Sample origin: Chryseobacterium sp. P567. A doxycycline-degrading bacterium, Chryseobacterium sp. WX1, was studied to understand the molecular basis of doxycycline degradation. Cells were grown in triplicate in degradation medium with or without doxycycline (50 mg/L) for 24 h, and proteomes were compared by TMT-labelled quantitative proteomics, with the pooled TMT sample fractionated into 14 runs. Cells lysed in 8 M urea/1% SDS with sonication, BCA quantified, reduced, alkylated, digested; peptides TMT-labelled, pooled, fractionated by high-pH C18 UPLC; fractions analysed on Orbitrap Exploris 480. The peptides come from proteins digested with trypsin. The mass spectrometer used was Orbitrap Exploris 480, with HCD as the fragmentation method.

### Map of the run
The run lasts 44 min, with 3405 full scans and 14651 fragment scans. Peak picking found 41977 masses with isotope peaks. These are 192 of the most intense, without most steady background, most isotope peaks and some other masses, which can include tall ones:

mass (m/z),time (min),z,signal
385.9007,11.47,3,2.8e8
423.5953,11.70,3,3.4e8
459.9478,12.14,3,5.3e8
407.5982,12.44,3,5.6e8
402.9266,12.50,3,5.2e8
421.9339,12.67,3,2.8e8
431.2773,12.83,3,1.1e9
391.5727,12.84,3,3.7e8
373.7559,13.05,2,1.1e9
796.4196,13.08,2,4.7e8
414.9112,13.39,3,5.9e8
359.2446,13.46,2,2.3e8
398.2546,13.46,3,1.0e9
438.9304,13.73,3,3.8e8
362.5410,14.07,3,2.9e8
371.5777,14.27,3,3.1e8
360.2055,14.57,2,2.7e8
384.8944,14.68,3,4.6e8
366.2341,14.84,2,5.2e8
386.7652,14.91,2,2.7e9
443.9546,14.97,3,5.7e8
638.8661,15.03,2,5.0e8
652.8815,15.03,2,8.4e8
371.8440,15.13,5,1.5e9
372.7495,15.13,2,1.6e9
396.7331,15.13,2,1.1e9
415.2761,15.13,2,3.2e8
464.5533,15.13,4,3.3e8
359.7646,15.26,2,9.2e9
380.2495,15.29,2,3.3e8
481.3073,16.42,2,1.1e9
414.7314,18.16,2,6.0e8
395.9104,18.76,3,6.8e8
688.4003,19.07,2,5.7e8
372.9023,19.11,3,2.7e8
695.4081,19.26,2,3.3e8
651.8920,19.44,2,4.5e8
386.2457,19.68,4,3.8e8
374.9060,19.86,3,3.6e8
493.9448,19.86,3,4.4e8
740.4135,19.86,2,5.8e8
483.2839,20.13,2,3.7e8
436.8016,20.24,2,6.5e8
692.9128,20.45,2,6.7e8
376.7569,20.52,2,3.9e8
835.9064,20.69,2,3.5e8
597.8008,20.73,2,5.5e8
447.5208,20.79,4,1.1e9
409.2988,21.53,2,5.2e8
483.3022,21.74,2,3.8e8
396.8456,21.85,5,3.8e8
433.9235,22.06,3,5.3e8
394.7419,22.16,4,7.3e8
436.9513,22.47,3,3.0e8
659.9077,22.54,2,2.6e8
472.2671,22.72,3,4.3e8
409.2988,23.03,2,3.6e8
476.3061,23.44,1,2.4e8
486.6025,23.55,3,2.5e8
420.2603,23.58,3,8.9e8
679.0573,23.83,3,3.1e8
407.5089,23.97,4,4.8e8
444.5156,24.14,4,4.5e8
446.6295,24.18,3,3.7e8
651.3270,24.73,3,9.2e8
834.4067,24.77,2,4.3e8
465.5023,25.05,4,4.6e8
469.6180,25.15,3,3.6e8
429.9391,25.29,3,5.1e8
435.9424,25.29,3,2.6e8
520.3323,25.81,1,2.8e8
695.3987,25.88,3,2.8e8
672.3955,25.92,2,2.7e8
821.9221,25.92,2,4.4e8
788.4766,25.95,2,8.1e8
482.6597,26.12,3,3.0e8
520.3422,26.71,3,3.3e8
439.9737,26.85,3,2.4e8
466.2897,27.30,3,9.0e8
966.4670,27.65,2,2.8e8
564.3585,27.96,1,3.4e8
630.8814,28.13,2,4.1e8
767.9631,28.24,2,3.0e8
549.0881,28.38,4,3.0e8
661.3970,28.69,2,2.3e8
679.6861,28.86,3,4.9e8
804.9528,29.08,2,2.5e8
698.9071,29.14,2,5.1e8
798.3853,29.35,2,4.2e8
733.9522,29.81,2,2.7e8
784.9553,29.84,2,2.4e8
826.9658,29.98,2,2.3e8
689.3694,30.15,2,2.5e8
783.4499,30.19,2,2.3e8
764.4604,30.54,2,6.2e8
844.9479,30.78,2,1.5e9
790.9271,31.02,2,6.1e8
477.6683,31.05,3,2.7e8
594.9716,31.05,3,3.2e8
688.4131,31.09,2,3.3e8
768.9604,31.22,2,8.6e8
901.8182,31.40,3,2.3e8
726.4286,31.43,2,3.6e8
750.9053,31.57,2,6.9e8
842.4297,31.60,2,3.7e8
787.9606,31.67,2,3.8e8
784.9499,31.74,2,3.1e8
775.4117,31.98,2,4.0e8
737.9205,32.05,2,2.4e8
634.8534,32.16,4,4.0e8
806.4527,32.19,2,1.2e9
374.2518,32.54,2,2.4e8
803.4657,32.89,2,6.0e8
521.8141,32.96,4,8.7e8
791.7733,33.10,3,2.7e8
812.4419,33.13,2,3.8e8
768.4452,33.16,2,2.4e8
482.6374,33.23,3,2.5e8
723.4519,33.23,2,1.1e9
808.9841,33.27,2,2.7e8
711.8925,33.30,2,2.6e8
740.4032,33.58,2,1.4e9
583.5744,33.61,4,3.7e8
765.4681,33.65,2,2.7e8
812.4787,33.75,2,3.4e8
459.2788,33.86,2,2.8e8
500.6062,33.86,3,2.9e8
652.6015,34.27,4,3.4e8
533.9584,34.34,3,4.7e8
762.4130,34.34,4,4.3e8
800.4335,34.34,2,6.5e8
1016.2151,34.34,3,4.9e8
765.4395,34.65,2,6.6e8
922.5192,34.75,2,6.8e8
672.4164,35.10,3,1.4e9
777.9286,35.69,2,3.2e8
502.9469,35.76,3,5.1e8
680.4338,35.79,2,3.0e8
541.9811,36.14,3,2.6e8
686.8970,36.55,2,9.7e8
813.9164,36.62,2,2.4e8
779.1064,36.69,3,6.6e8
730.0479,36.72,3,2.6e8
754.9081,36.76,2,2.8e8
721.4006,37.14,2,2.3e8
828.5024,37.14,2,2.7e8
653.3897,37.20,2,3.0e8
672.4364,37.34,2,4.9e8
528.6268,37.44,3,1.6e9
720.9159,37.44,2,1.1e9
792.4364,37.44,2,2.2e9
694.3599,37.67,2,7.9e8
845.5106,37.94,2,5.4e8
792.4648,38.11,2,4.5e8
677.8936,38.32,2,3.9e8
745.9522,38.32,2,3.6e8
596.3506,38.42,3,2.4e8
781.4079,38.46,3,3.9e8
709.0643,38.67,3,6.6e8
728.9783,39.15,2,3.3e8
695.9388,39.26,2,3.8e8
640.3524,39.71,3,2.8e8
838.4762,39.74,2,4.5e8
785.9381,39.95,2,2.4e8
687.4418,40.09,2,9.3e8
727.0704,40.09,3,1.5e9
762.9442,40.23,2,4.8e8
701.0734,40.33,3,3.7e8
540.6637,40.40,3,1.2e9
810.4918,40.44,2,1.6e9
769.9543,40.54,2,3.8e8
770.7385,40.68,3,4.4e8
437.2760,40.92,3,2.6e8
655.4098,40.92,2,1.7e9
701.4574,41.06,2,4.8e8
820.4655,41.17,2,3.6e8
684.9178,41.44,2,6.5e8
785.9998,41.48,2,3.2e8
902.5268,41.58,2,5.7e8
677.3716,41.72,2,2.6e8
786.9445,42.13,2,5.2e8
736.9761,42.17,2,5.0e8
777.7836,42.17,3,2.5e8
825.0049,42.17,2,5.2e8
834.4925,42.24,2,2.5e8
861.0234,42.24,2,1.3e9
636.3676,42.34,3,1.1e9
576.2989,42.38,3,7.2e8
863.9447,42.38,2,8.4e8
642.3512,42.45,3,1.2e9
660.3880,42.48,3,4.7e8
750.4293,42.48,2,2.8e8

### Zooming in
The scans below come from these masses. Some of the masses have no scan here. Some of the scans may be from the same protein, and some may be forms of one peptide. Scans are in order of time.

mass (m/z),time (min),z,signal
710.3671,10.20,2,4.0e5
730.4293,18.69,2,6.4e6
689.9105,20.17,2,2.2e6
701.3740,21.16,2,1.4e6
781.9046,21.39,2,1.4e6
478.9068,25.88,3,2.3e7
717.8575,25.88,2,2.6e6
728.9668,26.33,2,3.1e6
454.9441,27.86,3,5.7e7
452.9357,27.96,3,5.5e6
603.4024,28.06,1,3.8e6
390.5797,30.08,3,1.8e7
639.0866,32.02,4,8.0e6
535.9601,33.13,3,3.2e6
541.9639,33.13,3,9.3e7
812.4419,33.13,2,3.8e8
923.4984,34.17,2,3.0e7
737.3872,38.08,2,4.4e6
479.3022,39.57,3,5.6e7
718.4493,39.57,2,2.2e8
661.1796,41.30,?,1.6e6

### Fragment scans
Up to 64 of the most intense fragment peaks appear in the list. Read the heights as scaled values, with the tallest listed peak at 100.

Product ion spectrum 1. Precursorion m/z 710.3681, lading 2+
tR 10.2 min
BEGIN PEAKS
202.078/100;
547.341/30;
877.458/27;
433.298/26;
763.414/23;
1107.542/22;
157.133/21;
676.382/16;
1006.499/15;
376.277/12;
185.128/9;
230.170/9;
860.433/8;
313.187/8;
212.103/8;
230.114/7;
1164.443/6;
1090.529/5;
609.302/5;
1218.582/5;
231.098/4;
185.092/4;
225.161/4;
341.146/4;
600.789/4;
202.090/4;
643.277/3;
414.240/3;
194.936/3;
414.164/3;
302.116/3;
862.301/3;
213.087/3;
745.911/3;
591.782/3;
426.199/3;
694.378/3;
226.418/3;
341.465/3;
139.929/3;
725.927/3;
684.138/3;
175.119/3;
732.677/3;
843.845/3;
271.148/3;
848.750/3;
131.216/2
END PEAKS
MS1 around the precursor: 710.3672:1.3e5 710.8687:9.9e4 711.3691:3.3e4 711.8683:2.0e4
Proposed sequence: AIQTENSENGK(tmt)
Posterior probability: 99%
Alternative assignments: none
Fragment annotation: 157.133 a2; 185.128 b2; 212.103 internal QT-H2O; 213.087 internal TE-H2O; 230.114 internal QT; 230.170 intact tag; 231.098 internal TE; 313.187 b3; 376.277 y1; 433.298 y2; 547.341 y3; 609.302 y9-H2O++; 676.382 y4; 763.414 y5; 860.433 y6-NH3; 877.458 y6; 1006.499 y7; 1090.529 y8-NH3; 1107.542 y8; 1218.582 y9-NH3

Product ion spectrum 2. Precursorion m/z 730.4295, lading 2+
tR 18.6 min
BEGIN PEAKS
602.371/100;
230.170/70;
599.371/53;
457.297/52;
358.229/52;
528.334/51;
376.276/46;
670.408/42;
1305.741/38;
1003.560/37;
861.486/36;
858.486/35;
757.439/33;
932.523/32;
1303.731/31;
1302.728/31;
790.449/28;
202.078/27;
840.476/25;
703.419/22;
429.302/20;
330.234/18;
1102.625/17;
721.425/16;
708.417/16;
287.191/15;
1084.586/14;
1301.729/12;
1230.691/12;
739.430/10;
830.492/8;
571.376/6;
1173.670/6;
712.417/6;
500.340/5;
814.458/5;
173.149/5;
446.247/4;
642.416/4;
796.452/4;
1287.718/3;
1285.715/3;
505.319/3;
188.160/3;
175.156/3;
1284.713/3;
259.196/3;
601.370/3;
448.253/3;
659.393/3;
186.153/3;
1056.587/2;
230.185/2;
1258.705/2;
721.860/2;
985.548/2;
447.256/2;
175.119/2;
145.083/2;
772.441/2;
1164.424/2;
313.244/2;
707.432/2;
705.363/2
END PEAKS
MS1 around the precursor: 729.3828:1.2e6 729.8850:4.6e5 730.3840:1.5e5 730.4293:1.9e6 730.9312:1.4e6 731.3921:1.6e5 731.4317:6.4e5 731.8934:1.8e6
Proposed sequence: (tmt)-GAVAAASTPEK(tmt)
Posterior probability: 99%
Alternative assignments: none
Fragment annotation: 230.170 intact tag; 259.196 a1; 287.191 b1; 330.234 a2; 358.229 b2; 376.276 y1; 429.302 a3; 457.297 b3; 500.340 a4; 505.319 y2; 528.334 b4; 571.376 a5; 599.371 b5; 602.371 y3; 642.416 a6; 670.408 b6; 703.419 y4; 721.425 parent-H2O++; 739.430 b7-H2O; 757.439 b7; 772.441 y5-H2O; 790.449 y5; 830.492 a8; 840.476 b8-H2O; 858.486 b8; 861.486 y6; 932.523 y7; 985.548 y8-H2O; 1003.560 y8; 1056.587 a10; 1084.586 b10; 1102.625 y9; 1173.670 y10

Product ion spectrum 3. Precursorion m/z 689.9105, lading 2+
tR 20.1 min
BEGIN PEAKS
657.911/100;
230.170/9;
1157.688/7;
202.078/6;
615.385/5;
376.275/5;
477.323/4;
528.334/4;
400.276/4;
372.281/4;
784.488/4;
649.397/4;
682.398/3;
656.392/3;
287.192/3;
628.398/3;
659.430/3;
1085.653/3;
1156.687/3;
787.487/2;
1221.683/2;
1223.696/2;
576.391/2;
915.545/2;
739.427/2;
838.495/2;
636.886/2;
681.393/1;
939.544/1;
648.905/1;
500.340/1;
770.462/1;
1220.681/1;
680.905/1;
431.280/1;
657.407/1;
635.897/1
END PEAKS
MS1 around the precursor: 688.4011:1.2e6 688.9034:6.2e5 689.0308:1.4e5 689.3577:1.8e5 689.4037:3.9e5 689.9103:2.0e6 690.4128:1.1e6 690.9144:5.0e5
Proposed sequence: (tmt)-GIQQM(ox)VTK(tmt)
Posterior probability: 99%
Alternative assignments: none
Fragment annotation: 230.170 intact tag; 287.192 b1; 372.281 a2; 376.275 y1; 400.276 b2; 477.323 y2; 500.340 a3; 528.334 b3; 576.391 y3; 628.398 a4; 656.392 b4; 657.911 parent-CH4SO++; 659.430 y4-CH4SO; 680.905 parent-H2O++; 681.393 parent-NH3++; 739.427 b5-CH4SO; 787.487 y5-CH4SO; 838.495 b6-CH4SO; 915.545 y6-CH4SO; 939.544 b7-CH4SO

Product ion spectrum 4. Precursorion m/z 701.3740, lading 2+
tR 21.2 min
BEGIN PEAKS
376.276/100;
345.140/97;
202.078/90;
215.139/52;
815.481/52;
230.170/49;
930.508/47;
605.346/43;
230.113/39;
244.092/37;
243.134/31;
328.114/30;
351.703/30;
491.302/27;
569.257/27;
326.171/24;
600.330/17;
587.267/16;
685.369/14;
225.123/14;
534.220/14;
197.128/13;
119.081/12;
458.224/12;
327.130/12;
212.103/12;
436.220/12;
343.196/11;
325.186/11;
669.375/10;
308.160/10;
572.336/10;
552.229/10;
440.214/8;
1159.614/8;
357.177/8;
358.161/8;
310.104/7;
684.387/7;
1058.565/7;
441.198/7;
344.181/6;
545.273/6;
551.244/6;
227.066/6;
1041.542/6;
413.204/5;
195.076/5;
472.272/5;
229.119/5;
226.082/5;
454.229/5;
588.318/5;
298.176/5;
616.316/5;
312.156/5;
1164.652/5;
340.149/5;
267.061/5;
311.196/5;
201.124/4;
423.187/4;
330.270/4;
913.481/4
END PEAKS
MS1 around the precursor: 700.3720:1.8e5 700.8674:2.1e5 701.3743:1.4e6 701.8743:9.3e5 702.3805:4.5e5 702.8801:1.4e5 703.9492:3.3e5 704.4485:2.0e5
Proposed sequence: ELTQDLPNDK(tmt)
Posterior probability: 99%
Alternative assignments: none
Fragment annotation: 201.124 internal DL-CO; 212.103 internal PN; 215.139 a2; 225.123 b2-H2O; 229.119 internal DL; 230.113 internal TQ; 230.170 intact tag; 243.134 b2; 244.092 internal QD; 325.186 internal LPN; 326.171 b3-H2O; 327.130 internal PND; 343.196 internal LTQ; 344.181 b3; 345.140 internal TQD; 357.177 internal QDL; 376.276 y1; 440.214 internal DLPN; 454.229 b4-H2O; 458.224 internal LTQD; 491.302 y2; 569.257 b5-H2O; 587.267 b5; 588.318 y3-NH3; 605.346 y3; 684.387 y4-H2O; 685.369 y4-NH3; 815.481 y5; 913.481 y6-NH3; 930.508 y6; 1041.542 y7-NH3; 1058.565 y7; 1159.614 y8

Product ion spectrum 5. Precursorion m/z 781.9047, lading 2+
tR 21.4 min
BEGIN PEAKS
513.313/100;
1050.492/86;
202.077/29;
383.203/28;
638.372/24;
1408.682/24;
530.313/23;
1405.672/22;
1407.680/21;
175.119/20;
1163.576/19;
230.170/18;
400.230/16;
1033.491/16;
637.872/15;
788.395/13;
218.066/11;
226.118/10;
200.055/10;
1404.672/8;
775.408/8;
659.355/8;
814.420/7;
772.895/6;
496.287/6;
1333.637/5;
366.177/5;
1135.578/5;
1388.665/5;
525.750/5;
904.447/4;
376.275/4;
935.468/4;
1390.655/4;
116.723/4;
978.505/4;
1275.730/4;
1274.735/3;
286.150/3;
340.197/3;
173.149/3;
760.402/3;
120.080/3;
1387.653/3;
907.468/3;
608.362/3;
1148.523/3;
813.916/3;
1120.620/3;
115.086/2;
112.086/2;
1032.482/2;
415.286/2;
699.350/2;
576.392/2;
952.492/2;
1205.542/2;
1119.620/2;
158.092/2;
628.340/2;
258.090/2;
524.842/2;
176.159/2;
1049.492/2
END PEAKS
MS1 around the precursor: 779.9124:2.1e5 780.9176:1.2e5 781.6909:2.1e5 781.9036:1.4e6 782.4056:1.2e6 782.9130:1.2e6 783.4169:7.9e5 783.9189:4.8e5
Proposed sequence: (tmt)-KGDEEFDLPQR
Posterior probability: 85%
Alternative assignments: K(tmt)GDEEFDLPQR (prob. 15%)
Fragment annotation for the first candidate: 112.086 imm. R-NH3; 120.080 imm. F; 158.092 y1-NH3; 175.119 y1; 226.118 internal PQ; 230.170 intact tag; 286.150 y2-NH3; 383.203 y3-NH3; 400.230 y3; 415.286 b2; 496.287 y4-NH3; 513.313 y4; 525.750 b7++; 530.313 b3; 628.340 y5; 659.355 b4; 760.402 a5; 772.895 parent-H2O++; 775.408 y6; 788.395 b5; 904.447 y7; 907.468 a6; 935.468 b6; 1032.482 b7-H2O; 1033.491 y8; 1050.492 b7; 1135.578 a8; 1148.523 y9; 1163.576 b8; 1205.542 y10

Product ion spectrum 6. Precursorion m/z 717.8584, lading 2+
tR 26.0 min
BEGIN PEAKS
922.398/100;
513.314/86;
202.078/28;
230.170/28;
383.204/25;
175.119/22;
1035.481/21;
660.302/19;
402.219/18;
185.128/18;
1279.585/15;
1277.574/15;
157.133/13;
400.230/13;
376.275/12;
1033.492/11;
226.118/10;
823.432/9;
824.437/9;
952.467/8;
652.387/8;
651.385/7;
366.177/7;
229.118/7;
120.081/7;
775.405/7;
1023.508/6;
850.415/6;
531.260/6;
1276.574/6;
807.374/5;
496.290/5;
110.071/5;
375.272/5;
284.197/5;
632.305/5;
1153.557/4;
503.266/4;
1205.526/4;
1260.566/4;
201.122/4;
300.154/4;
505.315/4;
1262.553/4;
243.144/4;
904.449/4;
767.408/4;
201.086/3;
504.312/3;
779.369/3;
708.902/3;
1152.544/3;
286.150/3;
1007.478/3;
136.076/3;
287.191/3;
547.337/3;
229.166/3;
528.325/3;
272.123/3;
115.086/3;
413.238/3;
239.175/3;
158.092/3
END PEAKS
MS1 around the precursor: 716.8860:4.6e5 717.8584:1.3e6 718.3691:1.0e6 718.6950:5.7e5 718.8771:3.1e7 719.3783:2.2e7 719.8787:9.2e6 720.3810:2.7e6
Against scan 5, this peptide measures about 128.09 Da lighter. Recurring here: that scan's y1, y3, y4, y6, y7 and y8. Shifted by that mass: that scan's b2 to 287.191 (b1 here), b3 to 402.219 (b2 here), b4 to 531.260 (b3 here), b5 to 660.302 (b4 here), b6 to 807.374 (b5 here).
Proposed sequence: (tmt)-GDEEFDLPQR
Posterior probability: 99%
Alternative assignments: none
Fragment annotation: 120.081 imm. F; 158.092 y1-NH3; 175.119 y1; 201.122 internal DL-CO; 226.118 internal PQ; 229.118 internal DL; 230.170 intact tag; 286.150 y2-NH3; 287.191 b1; 383.204 y3-NH3; 400.230 y3; 402.219 b2; 496.290 y4-NH3; 503.266 a3; 513.314 y4; 531.260 b3; 632.305 a4; 660.302 b4; 775.405 y6; 807.374 b5; 904.449 y7; 922.398 b6; 1033.492 y8; 1035.481 b7

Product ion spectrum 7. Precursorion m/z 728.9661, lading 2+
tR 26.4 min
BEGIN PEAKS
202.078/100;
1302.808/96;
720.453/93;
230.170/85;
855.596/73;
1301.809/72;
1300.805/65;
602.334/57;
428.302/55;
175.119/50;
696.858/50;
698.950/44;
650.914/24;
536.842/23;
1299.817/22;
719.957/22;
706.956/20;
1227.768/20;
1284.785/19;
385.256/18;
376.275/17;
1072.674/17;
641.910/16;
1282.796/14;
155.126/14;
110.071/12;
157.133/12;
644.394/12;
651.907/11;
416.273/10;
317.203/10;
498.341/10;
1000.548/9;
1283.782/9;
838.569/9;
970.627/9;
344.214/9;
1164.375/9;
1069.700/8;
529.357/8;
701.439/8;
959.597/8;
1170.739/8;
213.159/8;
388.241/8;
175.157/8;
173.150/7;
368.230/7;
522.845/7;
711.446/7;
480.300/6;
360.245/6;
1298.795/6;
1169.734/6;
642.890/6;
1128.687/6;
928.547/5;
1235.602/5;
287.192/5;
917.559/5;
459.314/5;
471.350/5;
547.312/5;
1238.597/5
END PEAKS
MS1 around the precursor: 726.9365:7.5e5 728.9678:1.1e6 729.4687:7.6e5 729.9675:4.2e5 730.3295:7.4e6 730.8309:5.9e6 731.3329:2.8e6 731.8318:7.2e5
Proposed sequence: (tmt)-GTVDK(tmt)LPIR
Posterior probability: 99%
Alternative assignments: none
Fragment annotation: 175.119 y1; 230.170 intact tag; 287.192 b1; 360.245 a2; 368.230 y3-NH3; 385.256 y3; 388.241 b2; 428.302 y5++; 459.314 a3; 480.300 b5++; 498.341 y4; 536.842 b6++; 602.334 b4; 641.910 b8++; 719.957 parent-H2O++; 720.453 parent-NH3++; 838.569 y5-NH3; 855.596 y5; 959.597 b5; 970.627 y6; 1069.700 y7; 1072.674 b6; 1169.734 b7; 1170.739 y8; 1282.796 b8

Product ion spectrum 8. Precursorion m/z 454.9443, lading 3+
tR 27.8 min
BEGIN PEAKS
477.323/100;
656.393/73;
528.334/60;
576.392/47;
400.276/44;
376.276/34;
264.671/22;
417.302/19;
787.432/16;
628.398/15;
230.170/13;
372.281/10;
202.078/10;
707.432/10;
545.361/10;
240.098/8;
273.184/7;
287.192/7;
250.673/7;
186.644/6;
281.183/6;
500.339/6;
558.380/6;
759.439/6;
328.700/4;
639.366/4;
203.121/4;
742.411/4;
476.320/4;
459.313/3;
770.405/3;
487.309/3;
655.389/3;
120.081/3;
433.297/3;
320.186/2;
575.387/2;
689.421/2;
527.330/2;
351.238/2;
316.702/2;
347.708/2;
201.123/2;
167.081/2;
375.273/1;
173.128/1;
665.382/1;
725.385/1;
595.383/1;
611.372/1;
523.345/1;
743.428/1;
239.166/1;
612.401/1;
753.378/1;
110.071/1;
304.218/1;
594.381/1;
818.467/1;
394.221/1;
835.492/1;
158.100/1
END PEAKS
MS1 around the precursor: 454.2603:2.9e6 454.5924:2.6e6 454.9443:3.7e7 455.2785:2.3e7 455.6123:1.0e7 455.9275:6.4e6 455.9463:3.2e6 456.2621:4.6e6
Relative to scan 3, the neutral mass is about 16.00 Da lighter. The peaks in common include that scan's b1, b2, b3, b4, y1, y2 and y3.
Proposed sequence: (tmt)-GIQQMVTK(tmt)
Posterior probability: 99%
Alternative assignments: none
Fragment annotation: 173.128 internal VT-CO; 201.123 internal VT; 230.170 intact tag; 239.166 y2++; 287.192 b1; 372.281 a2; 376.276 y1; 400.276 b2; 459.313 y2-H2O; 477.323 y2; 500.339 a3; 528.334 b3; 558.380 y3-H2O; 576.392 y3; 628.398 a4; 639.366 b4-NH3; 656.393 b4; 689.421 y4-H2O; 707.432 y4; 759.439 a5; 770.405 b5-NH3; 787.432 b5; 818.467 y5-NH3; 835.492 y5

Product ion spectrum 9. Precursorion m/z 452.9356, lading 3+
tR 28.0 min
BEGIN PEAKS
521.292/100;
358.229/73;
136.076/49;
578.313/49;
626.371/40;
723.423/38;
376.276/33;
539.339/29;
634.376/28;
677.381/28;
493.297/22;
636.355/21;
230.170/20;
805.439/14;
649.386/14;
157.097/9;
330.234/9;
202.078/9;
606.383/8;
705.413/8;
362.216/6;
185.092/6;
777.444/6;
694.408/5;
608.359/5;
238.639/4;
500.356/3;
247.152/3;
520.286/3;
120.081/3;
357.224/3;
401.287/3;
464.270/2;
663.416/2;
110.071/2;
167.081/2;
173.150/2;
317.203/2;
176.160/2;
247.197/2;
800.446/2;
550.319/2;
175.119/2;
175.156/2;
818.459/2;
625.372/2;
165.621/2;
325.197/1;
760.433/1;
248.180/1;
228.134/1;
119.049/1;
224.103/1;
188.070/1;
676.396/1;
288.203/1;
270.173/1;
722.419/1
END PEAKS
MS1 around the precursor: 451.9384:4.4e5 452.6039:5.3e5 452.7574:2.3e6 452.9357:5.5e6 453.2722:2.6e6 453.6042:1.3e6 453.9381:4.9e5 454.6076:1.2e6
Proposed sequence: (tmt)-QYLPSYK(tmt)
Posterior probability: 99%
Alternative assignments: none
Fragment annotation: 136.076 imm. Y; 157.097 internal PS-CO; 167.081 internal PS-H2O; 185.092 internal PS; 230.170 intact tag; 270.173 y2++; 330.234 a1; 358.229 b1; 362.216 y4++; 376.276 y1; 493.297 a2; 521.292 b2; 539.339 y2; 606.383 a3; 608.359 y3-H2O; 626.371 y3; 634.376 b3; 705.413 y4-H2O; 723.423 y4; 800.446 b5-H2O; 818.459 b5

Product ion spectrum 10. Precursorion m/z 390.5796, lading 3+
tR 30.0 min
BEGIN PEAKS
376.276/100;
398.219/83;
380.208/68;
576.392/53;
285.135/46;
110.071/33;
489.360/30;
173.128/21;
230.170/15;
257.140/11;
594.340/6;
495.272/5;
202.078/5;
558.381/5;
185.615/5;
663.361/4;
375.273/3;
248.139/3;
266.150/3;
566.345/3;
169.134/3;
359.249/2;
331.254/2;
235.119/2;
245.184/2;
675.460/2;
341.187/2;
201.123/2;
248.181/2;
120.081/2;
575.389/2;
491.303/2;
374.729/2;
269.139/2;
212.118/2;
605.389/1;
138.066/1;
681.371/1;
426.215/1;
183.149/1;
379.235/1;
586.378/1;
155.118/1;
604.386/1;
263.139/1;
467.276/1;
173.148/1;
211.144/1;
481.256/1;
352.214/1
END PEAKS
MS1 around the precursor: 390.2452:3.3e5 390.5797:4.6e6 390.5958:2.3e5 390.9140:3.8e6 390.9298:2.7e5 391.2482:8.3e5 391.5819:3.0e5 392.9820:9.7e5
Proposed sequence: HFLPVSLK(tmt)
Posterior probability: 99%
Alternative assignments: none
Fragment annotation: 110.071 imm. H; 120.081 imm. F; 173.128 internal SL-CO; 183.149 internal LP-CO; 201.123 internal SL; 211.144 internal LP; 230.170 intact tag; 245.184 y2++; 248.139 b4++; 257.140 a2; 285.135 b2; 341.187 b6++; 359.249 y1-NH3; 376.276 y1; 380.208 b3-H2O; 398.219 b3; 467.276 a4; 489.360 y2; 495.272 b4; 558.381 y3-H2O; 566.345 a5; 576.392 y3; 594.340 b5; 663.361 b6-H2O; 675.460 y4; 681.371 b6

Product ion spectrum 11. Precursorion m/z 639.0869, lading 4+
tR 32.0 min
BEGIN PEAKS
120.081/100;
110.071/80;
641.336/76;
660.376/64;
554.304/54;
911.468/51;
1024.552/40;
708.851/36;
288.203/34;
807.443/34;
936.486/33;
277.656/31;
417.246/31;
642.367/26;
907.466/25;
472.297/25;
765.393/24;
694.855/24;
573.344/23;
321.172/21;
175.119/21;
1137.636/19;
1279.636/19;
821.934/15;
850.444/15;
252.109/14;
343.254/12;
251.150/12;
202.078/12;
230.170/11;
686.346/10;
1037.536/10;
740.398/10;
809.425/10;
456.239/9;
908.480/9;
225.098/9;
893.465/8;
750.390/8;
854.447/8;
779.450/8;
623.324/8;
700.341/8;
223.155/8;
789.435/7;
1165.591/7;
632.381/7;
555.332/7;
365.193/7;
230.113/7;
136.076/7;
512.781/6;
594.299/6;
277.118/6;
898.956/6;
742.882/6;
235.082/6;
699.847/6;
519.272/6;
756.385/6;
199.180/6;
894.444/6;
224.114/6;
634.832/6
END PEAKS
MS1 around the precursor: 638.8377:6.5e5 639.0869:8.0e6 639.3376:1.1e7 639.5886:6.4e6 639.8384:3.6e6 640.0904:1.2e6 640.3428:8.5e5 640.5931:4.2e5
Proposed sequence: (tmt)-IETSFETQNHLIGNVSHELR
Posterior probability: 99%
Alternative assignments: none
Fragment annotation: 110.071 imm. H; 120.081 imm. F; 175.119 y1; 223.155 internal HL-CO; 224.114 internal NH-CO; 225.098 internal SH; 230.113 internal TQ; 230.170 intact tag; 251.150 internal HL; 252.109 internal NH; 277.118 internal FE; 277.656 y4++; 288.203 y2; 321.172 y5++; 343.254 b1; 365.193 internal NHL; 417.246 y3; 456.239 y8++; 472.297 b2; 512.781 y9++; 554.304 y4; 555.332 b3-H2O; 573.344 b3; 623.324 y5-H2O; 632.381 a4; 634.832 parent-NH3++++; 641.336 y5; 642.367 b4-H2O; 660.376 b4; 699.847 b10-H2O++; 700.341 b10-NH3++; 708.851 b10++; 740.398 y6; 750.390 y13-NH3++; 756.385 b11-H2O++; 765.393 b11++; 779.450 a5; 789.435 b5-H2O; 807.443 b5; 809.425 y14++; 821.934 b12++; 850.444 b13++; 854.447 y7; 893.465 y8-H2O; 894.444 y8-NH3; 898.956 b14-NH3++; 907.466 b14++; 911.468 y8; 936.486 b6; 1024.552 y9; 1037.536 b7; 1137.636 y10; 1165.591 b8; 1279.636 b9

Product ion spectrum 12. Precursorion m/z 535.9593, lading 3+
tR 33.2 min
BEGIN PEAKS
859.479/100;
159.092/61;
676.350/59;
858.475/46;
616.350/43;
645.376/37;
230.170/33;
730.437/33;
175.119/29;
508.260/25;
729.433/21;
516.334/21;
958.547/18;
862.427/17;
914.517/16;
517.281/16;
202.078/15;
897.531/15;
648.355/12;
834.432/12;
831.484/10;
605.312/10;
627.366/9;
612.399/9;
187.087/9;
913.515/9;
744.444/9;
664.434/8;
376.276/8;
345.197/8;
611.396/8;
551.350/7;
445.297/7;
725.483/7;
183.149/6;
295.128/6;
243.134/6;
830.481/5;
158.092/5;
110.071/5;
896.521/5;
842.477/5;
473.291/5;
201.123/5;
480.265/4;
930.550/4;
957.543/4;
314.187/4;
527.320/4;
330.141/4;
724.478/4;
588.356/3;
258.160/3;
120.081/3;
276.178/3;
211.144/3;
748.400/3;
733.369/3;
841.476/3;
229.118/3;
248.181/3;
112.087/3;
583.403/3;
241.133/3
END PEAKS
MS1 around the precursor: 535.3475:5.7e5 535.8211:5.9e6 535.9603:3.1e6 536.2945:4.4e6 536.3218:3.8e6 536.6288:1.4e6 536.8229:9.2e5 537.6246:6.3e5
Proposed sequence: (tmt)-DYPAWVEAS(-h2o)K(tmt)
Posterior probability: 90%
Alternative assignments: none
Fragment annotation: 159.092 imm. W; 230.170 intact tag; 314.187 y4-H2O++; 345.197 b1; 376.276 y1; 445.297 y2; 480.265 a2; 508.260 b2; 516.334 y3; 605.312 b3; 627.366 y4-H2O; 645.376 y4; 648.355 a4; 676.350 b4; 744.444 y5; 834.432 a5; 862.427 b5

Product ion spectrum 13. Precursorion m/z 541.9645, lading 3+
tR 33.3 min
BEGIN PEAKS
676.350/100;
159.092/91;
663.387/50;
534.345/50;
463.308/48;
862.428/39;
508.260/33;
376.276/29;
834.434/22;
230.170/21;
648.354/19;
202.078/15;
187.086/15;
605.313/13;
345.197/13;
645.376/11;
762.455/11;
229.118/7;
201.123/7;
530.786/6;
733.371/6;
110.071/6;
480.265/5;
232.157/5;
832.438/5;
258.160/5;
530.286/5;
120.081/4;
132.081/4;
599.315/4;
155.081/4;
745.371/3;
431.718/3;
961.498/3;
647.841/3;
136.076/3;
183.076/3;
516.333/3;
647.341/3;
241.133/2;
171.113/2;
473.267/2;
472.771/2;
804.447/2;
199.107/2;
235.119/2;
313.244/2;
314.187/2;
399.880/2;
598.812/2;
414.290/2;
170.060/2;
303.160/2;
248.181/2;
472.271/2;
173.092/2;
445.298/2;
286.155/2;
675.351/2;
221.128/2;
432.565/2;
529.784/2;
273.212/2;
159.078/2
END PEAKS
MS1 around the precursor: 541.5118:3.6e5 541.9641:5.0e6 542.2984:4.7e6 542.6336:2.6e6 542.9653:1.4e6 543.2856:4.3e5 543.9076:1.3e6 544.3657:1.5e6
Compared with scan 12, this peptide measures about 18.02 Da heavier. Shared peaks include scan 12's b1, b2, b3, b4, b5 and y1. Shifted by that mass: scan 12's y2 to 463.308, y3 to 534.345, y4 to 663.387, y5 to 762.455.
Proposed sequence: (tmt)-DYPAWVEASK(tmt)
Posterior probability: 99%
Alternative assignments: none
Fragment annotation: 136.076 imm. Y; 159.078 internal AS; 159.092 imm. W; 201.123 internal VE-CO; 229.118 internal VE; 230.170 intact tag; 232.157 y2++; 258.160 internal WV-CO; 286.155 internal WV; 345.197 b1; 376.276 y1; 445.298 y2-H2O; 463.308 y2; 480.265 a2; 508.260 b2; 516.333 y3-H2O; 534.345 y3; 605.313 b3; 645.376 y4-H2O; 648.354 a4; 663.387 y4; 676.350 b4; 762.455 y5; 834.434 a5; 862.428 b5; 961.498 b6

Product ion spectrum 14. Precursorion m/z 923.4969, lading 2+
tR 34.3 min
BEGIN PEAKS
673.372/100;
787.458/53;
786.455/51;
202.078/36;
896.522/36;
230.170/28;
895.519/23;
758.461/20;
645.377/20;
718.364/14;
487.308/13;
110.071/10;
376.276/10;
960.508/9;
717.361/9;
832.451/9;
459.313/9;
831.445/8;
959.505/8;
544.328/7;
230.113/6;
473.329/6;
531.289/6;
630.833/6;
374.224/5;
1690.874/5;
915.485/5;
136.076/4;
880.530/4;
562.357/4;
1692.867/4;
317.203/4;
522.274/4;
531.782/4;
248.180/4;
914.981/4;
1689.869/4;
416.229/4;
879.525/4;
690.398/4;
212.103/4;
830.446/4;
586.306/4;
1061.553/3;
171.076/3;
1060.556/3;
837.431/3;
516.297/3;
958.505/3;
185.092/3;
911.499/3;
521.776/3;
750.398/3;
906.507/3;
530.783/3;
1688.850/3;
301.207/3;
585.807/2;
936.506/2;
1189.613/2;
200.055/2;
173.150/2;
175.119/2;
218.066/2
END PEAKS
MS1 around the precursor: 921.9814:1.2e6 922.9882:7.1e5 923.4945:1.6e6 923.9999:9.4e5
Proposed sequence: (tmt)-ASQYASVANYWK(tmt)
Posterior probability: 55%
Alternative assignments: none
Fragment annotation: 136.076 imm. Y; 230.170 intact tag; 301.207 b1; 376.276 y1; 516.297 b3; 562.357 y2; 750.398 b5; 837.431 b6; 914.981 parent-NH3++; 915.485 parent-NH3++ 13C; 936.506 b7

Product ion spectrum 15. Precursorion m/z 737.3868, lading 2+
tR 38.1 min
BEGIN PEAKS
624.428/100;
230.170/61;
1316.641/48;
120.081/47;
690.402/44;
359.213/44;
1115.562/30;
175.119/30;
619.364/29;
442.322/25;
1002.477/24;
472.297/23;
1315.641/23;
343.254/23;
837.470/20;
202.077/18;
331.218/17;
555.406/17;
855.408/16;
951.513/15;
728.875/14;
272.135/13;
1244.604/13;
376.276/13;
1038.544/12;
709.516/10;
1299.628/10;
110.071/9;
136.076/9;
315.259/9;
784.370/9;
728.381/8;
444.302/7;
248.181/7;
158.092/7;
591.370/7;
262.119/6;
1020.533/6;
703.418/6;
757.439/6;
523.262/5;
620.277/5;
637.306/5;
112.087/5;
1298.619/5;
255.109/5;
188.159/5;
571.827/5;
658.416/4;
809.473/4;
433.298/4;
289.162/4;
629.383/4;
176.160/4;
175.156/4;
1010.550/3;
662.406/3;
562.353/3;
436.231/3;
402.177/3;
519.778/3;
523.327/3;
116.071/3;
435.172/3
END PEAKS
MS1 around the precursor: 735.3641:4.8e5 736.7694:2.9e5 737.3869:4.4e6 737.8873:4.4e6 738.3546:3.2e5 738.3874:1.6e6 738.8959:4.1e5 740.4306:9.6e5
Proposed sequence: (tmt)-ELFAFNSFNR
Posterior probability: 99%
Alternative assignments: none
Fragment annotation: 112.087 imm. R-NH3; 120.081 imm. F; 158.092 y1-NH3; 175.119 y1; 230.170 intact tag; 262.119 internal FN; 272.135 y2-NH3; 289.162 y2; 331.218 a1; 359.213 b1; 436.231 y3; 444.302 a2; 472.297 b2; 523.262 y4; 591.370 a3; 619.364 b3; 620.277 y5-NH3; 637.306 y5; 662.406 a4; 690.402 b4; 728.381 parent-H2O++; 728.875 parent-NH3++; 784.370 y6; 809.473 a5; 837.470 b5; 855.408 y7; 951.513 b6; 1002.477 y8; 1010.550 a7; 1020.533 b7-H2O; 1038.544 b7; 1115.562 y9

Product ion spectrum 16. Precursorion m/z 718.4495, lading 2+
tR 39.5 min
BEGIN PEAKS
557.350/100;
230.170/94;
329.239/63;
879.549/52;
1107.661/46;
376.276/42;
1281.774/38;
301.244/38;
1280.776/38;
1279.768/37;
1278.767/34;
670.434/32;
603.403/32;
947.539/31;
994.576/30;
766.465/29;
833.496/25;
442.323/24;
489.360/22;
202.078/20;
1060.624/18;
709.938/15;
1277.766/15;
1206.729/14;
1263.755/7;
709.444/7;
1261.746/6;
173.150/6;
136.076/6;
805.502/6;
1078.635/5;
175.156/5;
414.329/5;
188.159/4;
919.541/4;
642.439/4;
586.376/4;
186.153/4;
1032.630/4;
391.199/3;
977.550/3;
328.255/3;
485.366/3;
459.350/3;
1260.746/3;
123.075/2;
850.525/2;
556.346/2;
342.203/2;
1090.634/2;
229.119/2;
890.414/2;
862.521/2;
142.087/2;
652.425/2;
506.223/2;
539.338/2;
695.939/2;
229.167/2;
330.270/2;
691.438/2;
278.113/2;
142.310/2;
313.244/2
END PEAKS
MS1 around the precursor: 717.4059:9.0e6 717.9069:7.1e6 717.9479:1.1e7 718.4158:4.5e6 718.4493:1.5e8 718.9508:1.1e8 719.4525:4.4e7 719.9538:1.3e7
Proposed sequence: (tmt)-VIDLYNLK(tmt)
Posterior probability: 99%
Alternative assignments: none
Fragment annotation: 136.076 imm. Y; 229.119 internal ID; 230.170 intact tag; 278.113 internal YN; 301.244 a1; 329.239 b1; 342.203 internal IDL; 376.276 y1; 391.199 internal LYN; 414.329 a2; 442.323 b2; 489.360 y2; 506.223 internal DLYN; 539.338 b3-H2O; 557.350 b3; 586.376 y3-NH3; 603.403 y3; 642.439 a4; 652.425 b4-H2O; 670.434 b4; 709.444 parent-H2O++; 709.938 parent-NH3++; 766.465 y4; 805.502 a5; 833.496 b5; 862.521 y5-NH3; 879.549 y5; 919.541 a6; 947.539 b6; 977.550 y6-NH3; 994.576 y6; 1032.630 a7; 1060.624 b7; 1090.634 y7-NH3; 1107.661 y7

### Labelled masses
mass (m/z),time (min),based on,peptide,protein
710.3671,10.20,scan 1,AIQTENSENGK(tmt),Dipeptidyl-peptidase (A0A411DRR5)
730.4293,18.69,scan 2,(tmt)-GAVAAASTPEK(tmt),Dipeptidyl-peptidase (A0A411DRR5)
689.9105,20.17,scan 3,(tmt)-GIQQM(ox)VTK(tmt),Dipeptidyl-peptidase (A0A411DRR5)
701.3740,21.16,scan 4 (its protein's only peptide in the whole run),ELTQDLPNDK(tmt),3'-5' exonuclease (A0A411DP75) (rests on one peptide)
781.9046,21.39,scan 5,(tmt)-KGDEEFDLPQR (site uncertain),Dipeptidyl-peptidase (A0A411DRR5)
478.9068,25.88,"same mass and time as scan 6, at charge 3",(tmt)-GDEEFDLPQR,Dipeptidyl-peptidase (A0A411DRR5)
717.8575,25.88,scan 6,(tmt)-GDEEFDLPQR,Dipeptidyl-peptidase (A0A411DRR5)
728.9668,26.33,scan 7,(tmt)-GTVDK(tmt)LPIR,Dipeptidyl-peptidase (A0A411DRR5)
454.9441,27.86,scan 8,(tmt)-GIQQMVTK(tmt),Dipeptidyl-peptidase (A0A411DRR5)
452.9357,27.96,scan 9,(tmt)-QYLPSYK(tmt),Uncharacterized protein (A0A411DU35)
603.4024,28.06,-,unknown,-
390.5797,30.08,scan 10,HFLPVSLK(tmt),Dipeptidyl-peptidase (A0A411DRR5)
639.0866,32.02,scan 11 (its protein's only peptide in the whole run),(tmt)-IETSFETQNHLIGNVSHELR,histidine kinase (A0A411DS92) (rests on one peptide)
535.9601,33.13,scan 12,(tmt)-DYPAWVEAS(-h2o)K(tmt),Dipeptidyl-peptidase (A0A411DRR5)
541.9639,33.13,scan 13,(tmt)-DYPAWVEASK(tmt),Dipeptidyl-peptidase (A0A411DRR5)
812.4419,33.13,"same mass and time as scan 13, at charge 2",(tmt)-DYPAWVEASK(tmt),Dipeptidyl-peptidase (A0A411DRR5)
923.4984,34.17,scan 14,(tmt)-ASQYASVANYWK(tmt) (uncertain),"Dipeptidyl-peptidase (A0A411DRR5), if the peptide is right"
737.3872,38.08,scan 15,(tmt)-ELFAFNSFNR,Uncharacterized protein (A0A411DU35)
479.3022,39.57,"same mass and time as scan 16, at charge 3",(tmt)-VIDLYNLK(tmt),Dipeptidyl-peptidase (A0A411DRR5)
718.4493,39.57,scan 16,(tmt)-VIDLYNLK(tmt),Dipeptidyl-peptidase (A0A411DRR5)
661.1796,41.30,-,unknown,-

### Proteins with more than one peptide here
- Scans 1, 2, 3, 5, 6, 7, 8, 10, 12, 13 and 16: 9 peptides of Dipeptidyl-peptidase (EU348_18435, A0A411DRR5, Chryseobacterium indologenes). These scans cover residues 88-98, 157-167, 248-255, 280-297, 567-575 and 600-618 of its 734 residues. Scan 14 may belong here too.
- Scans 9 and 15: 2 peptides of Uncharacterized protein (EU348_15345, A0A411DU35, Chryseobacterium indologenes). These scans cover residues 151-160 and 200-206 of its 270 residues.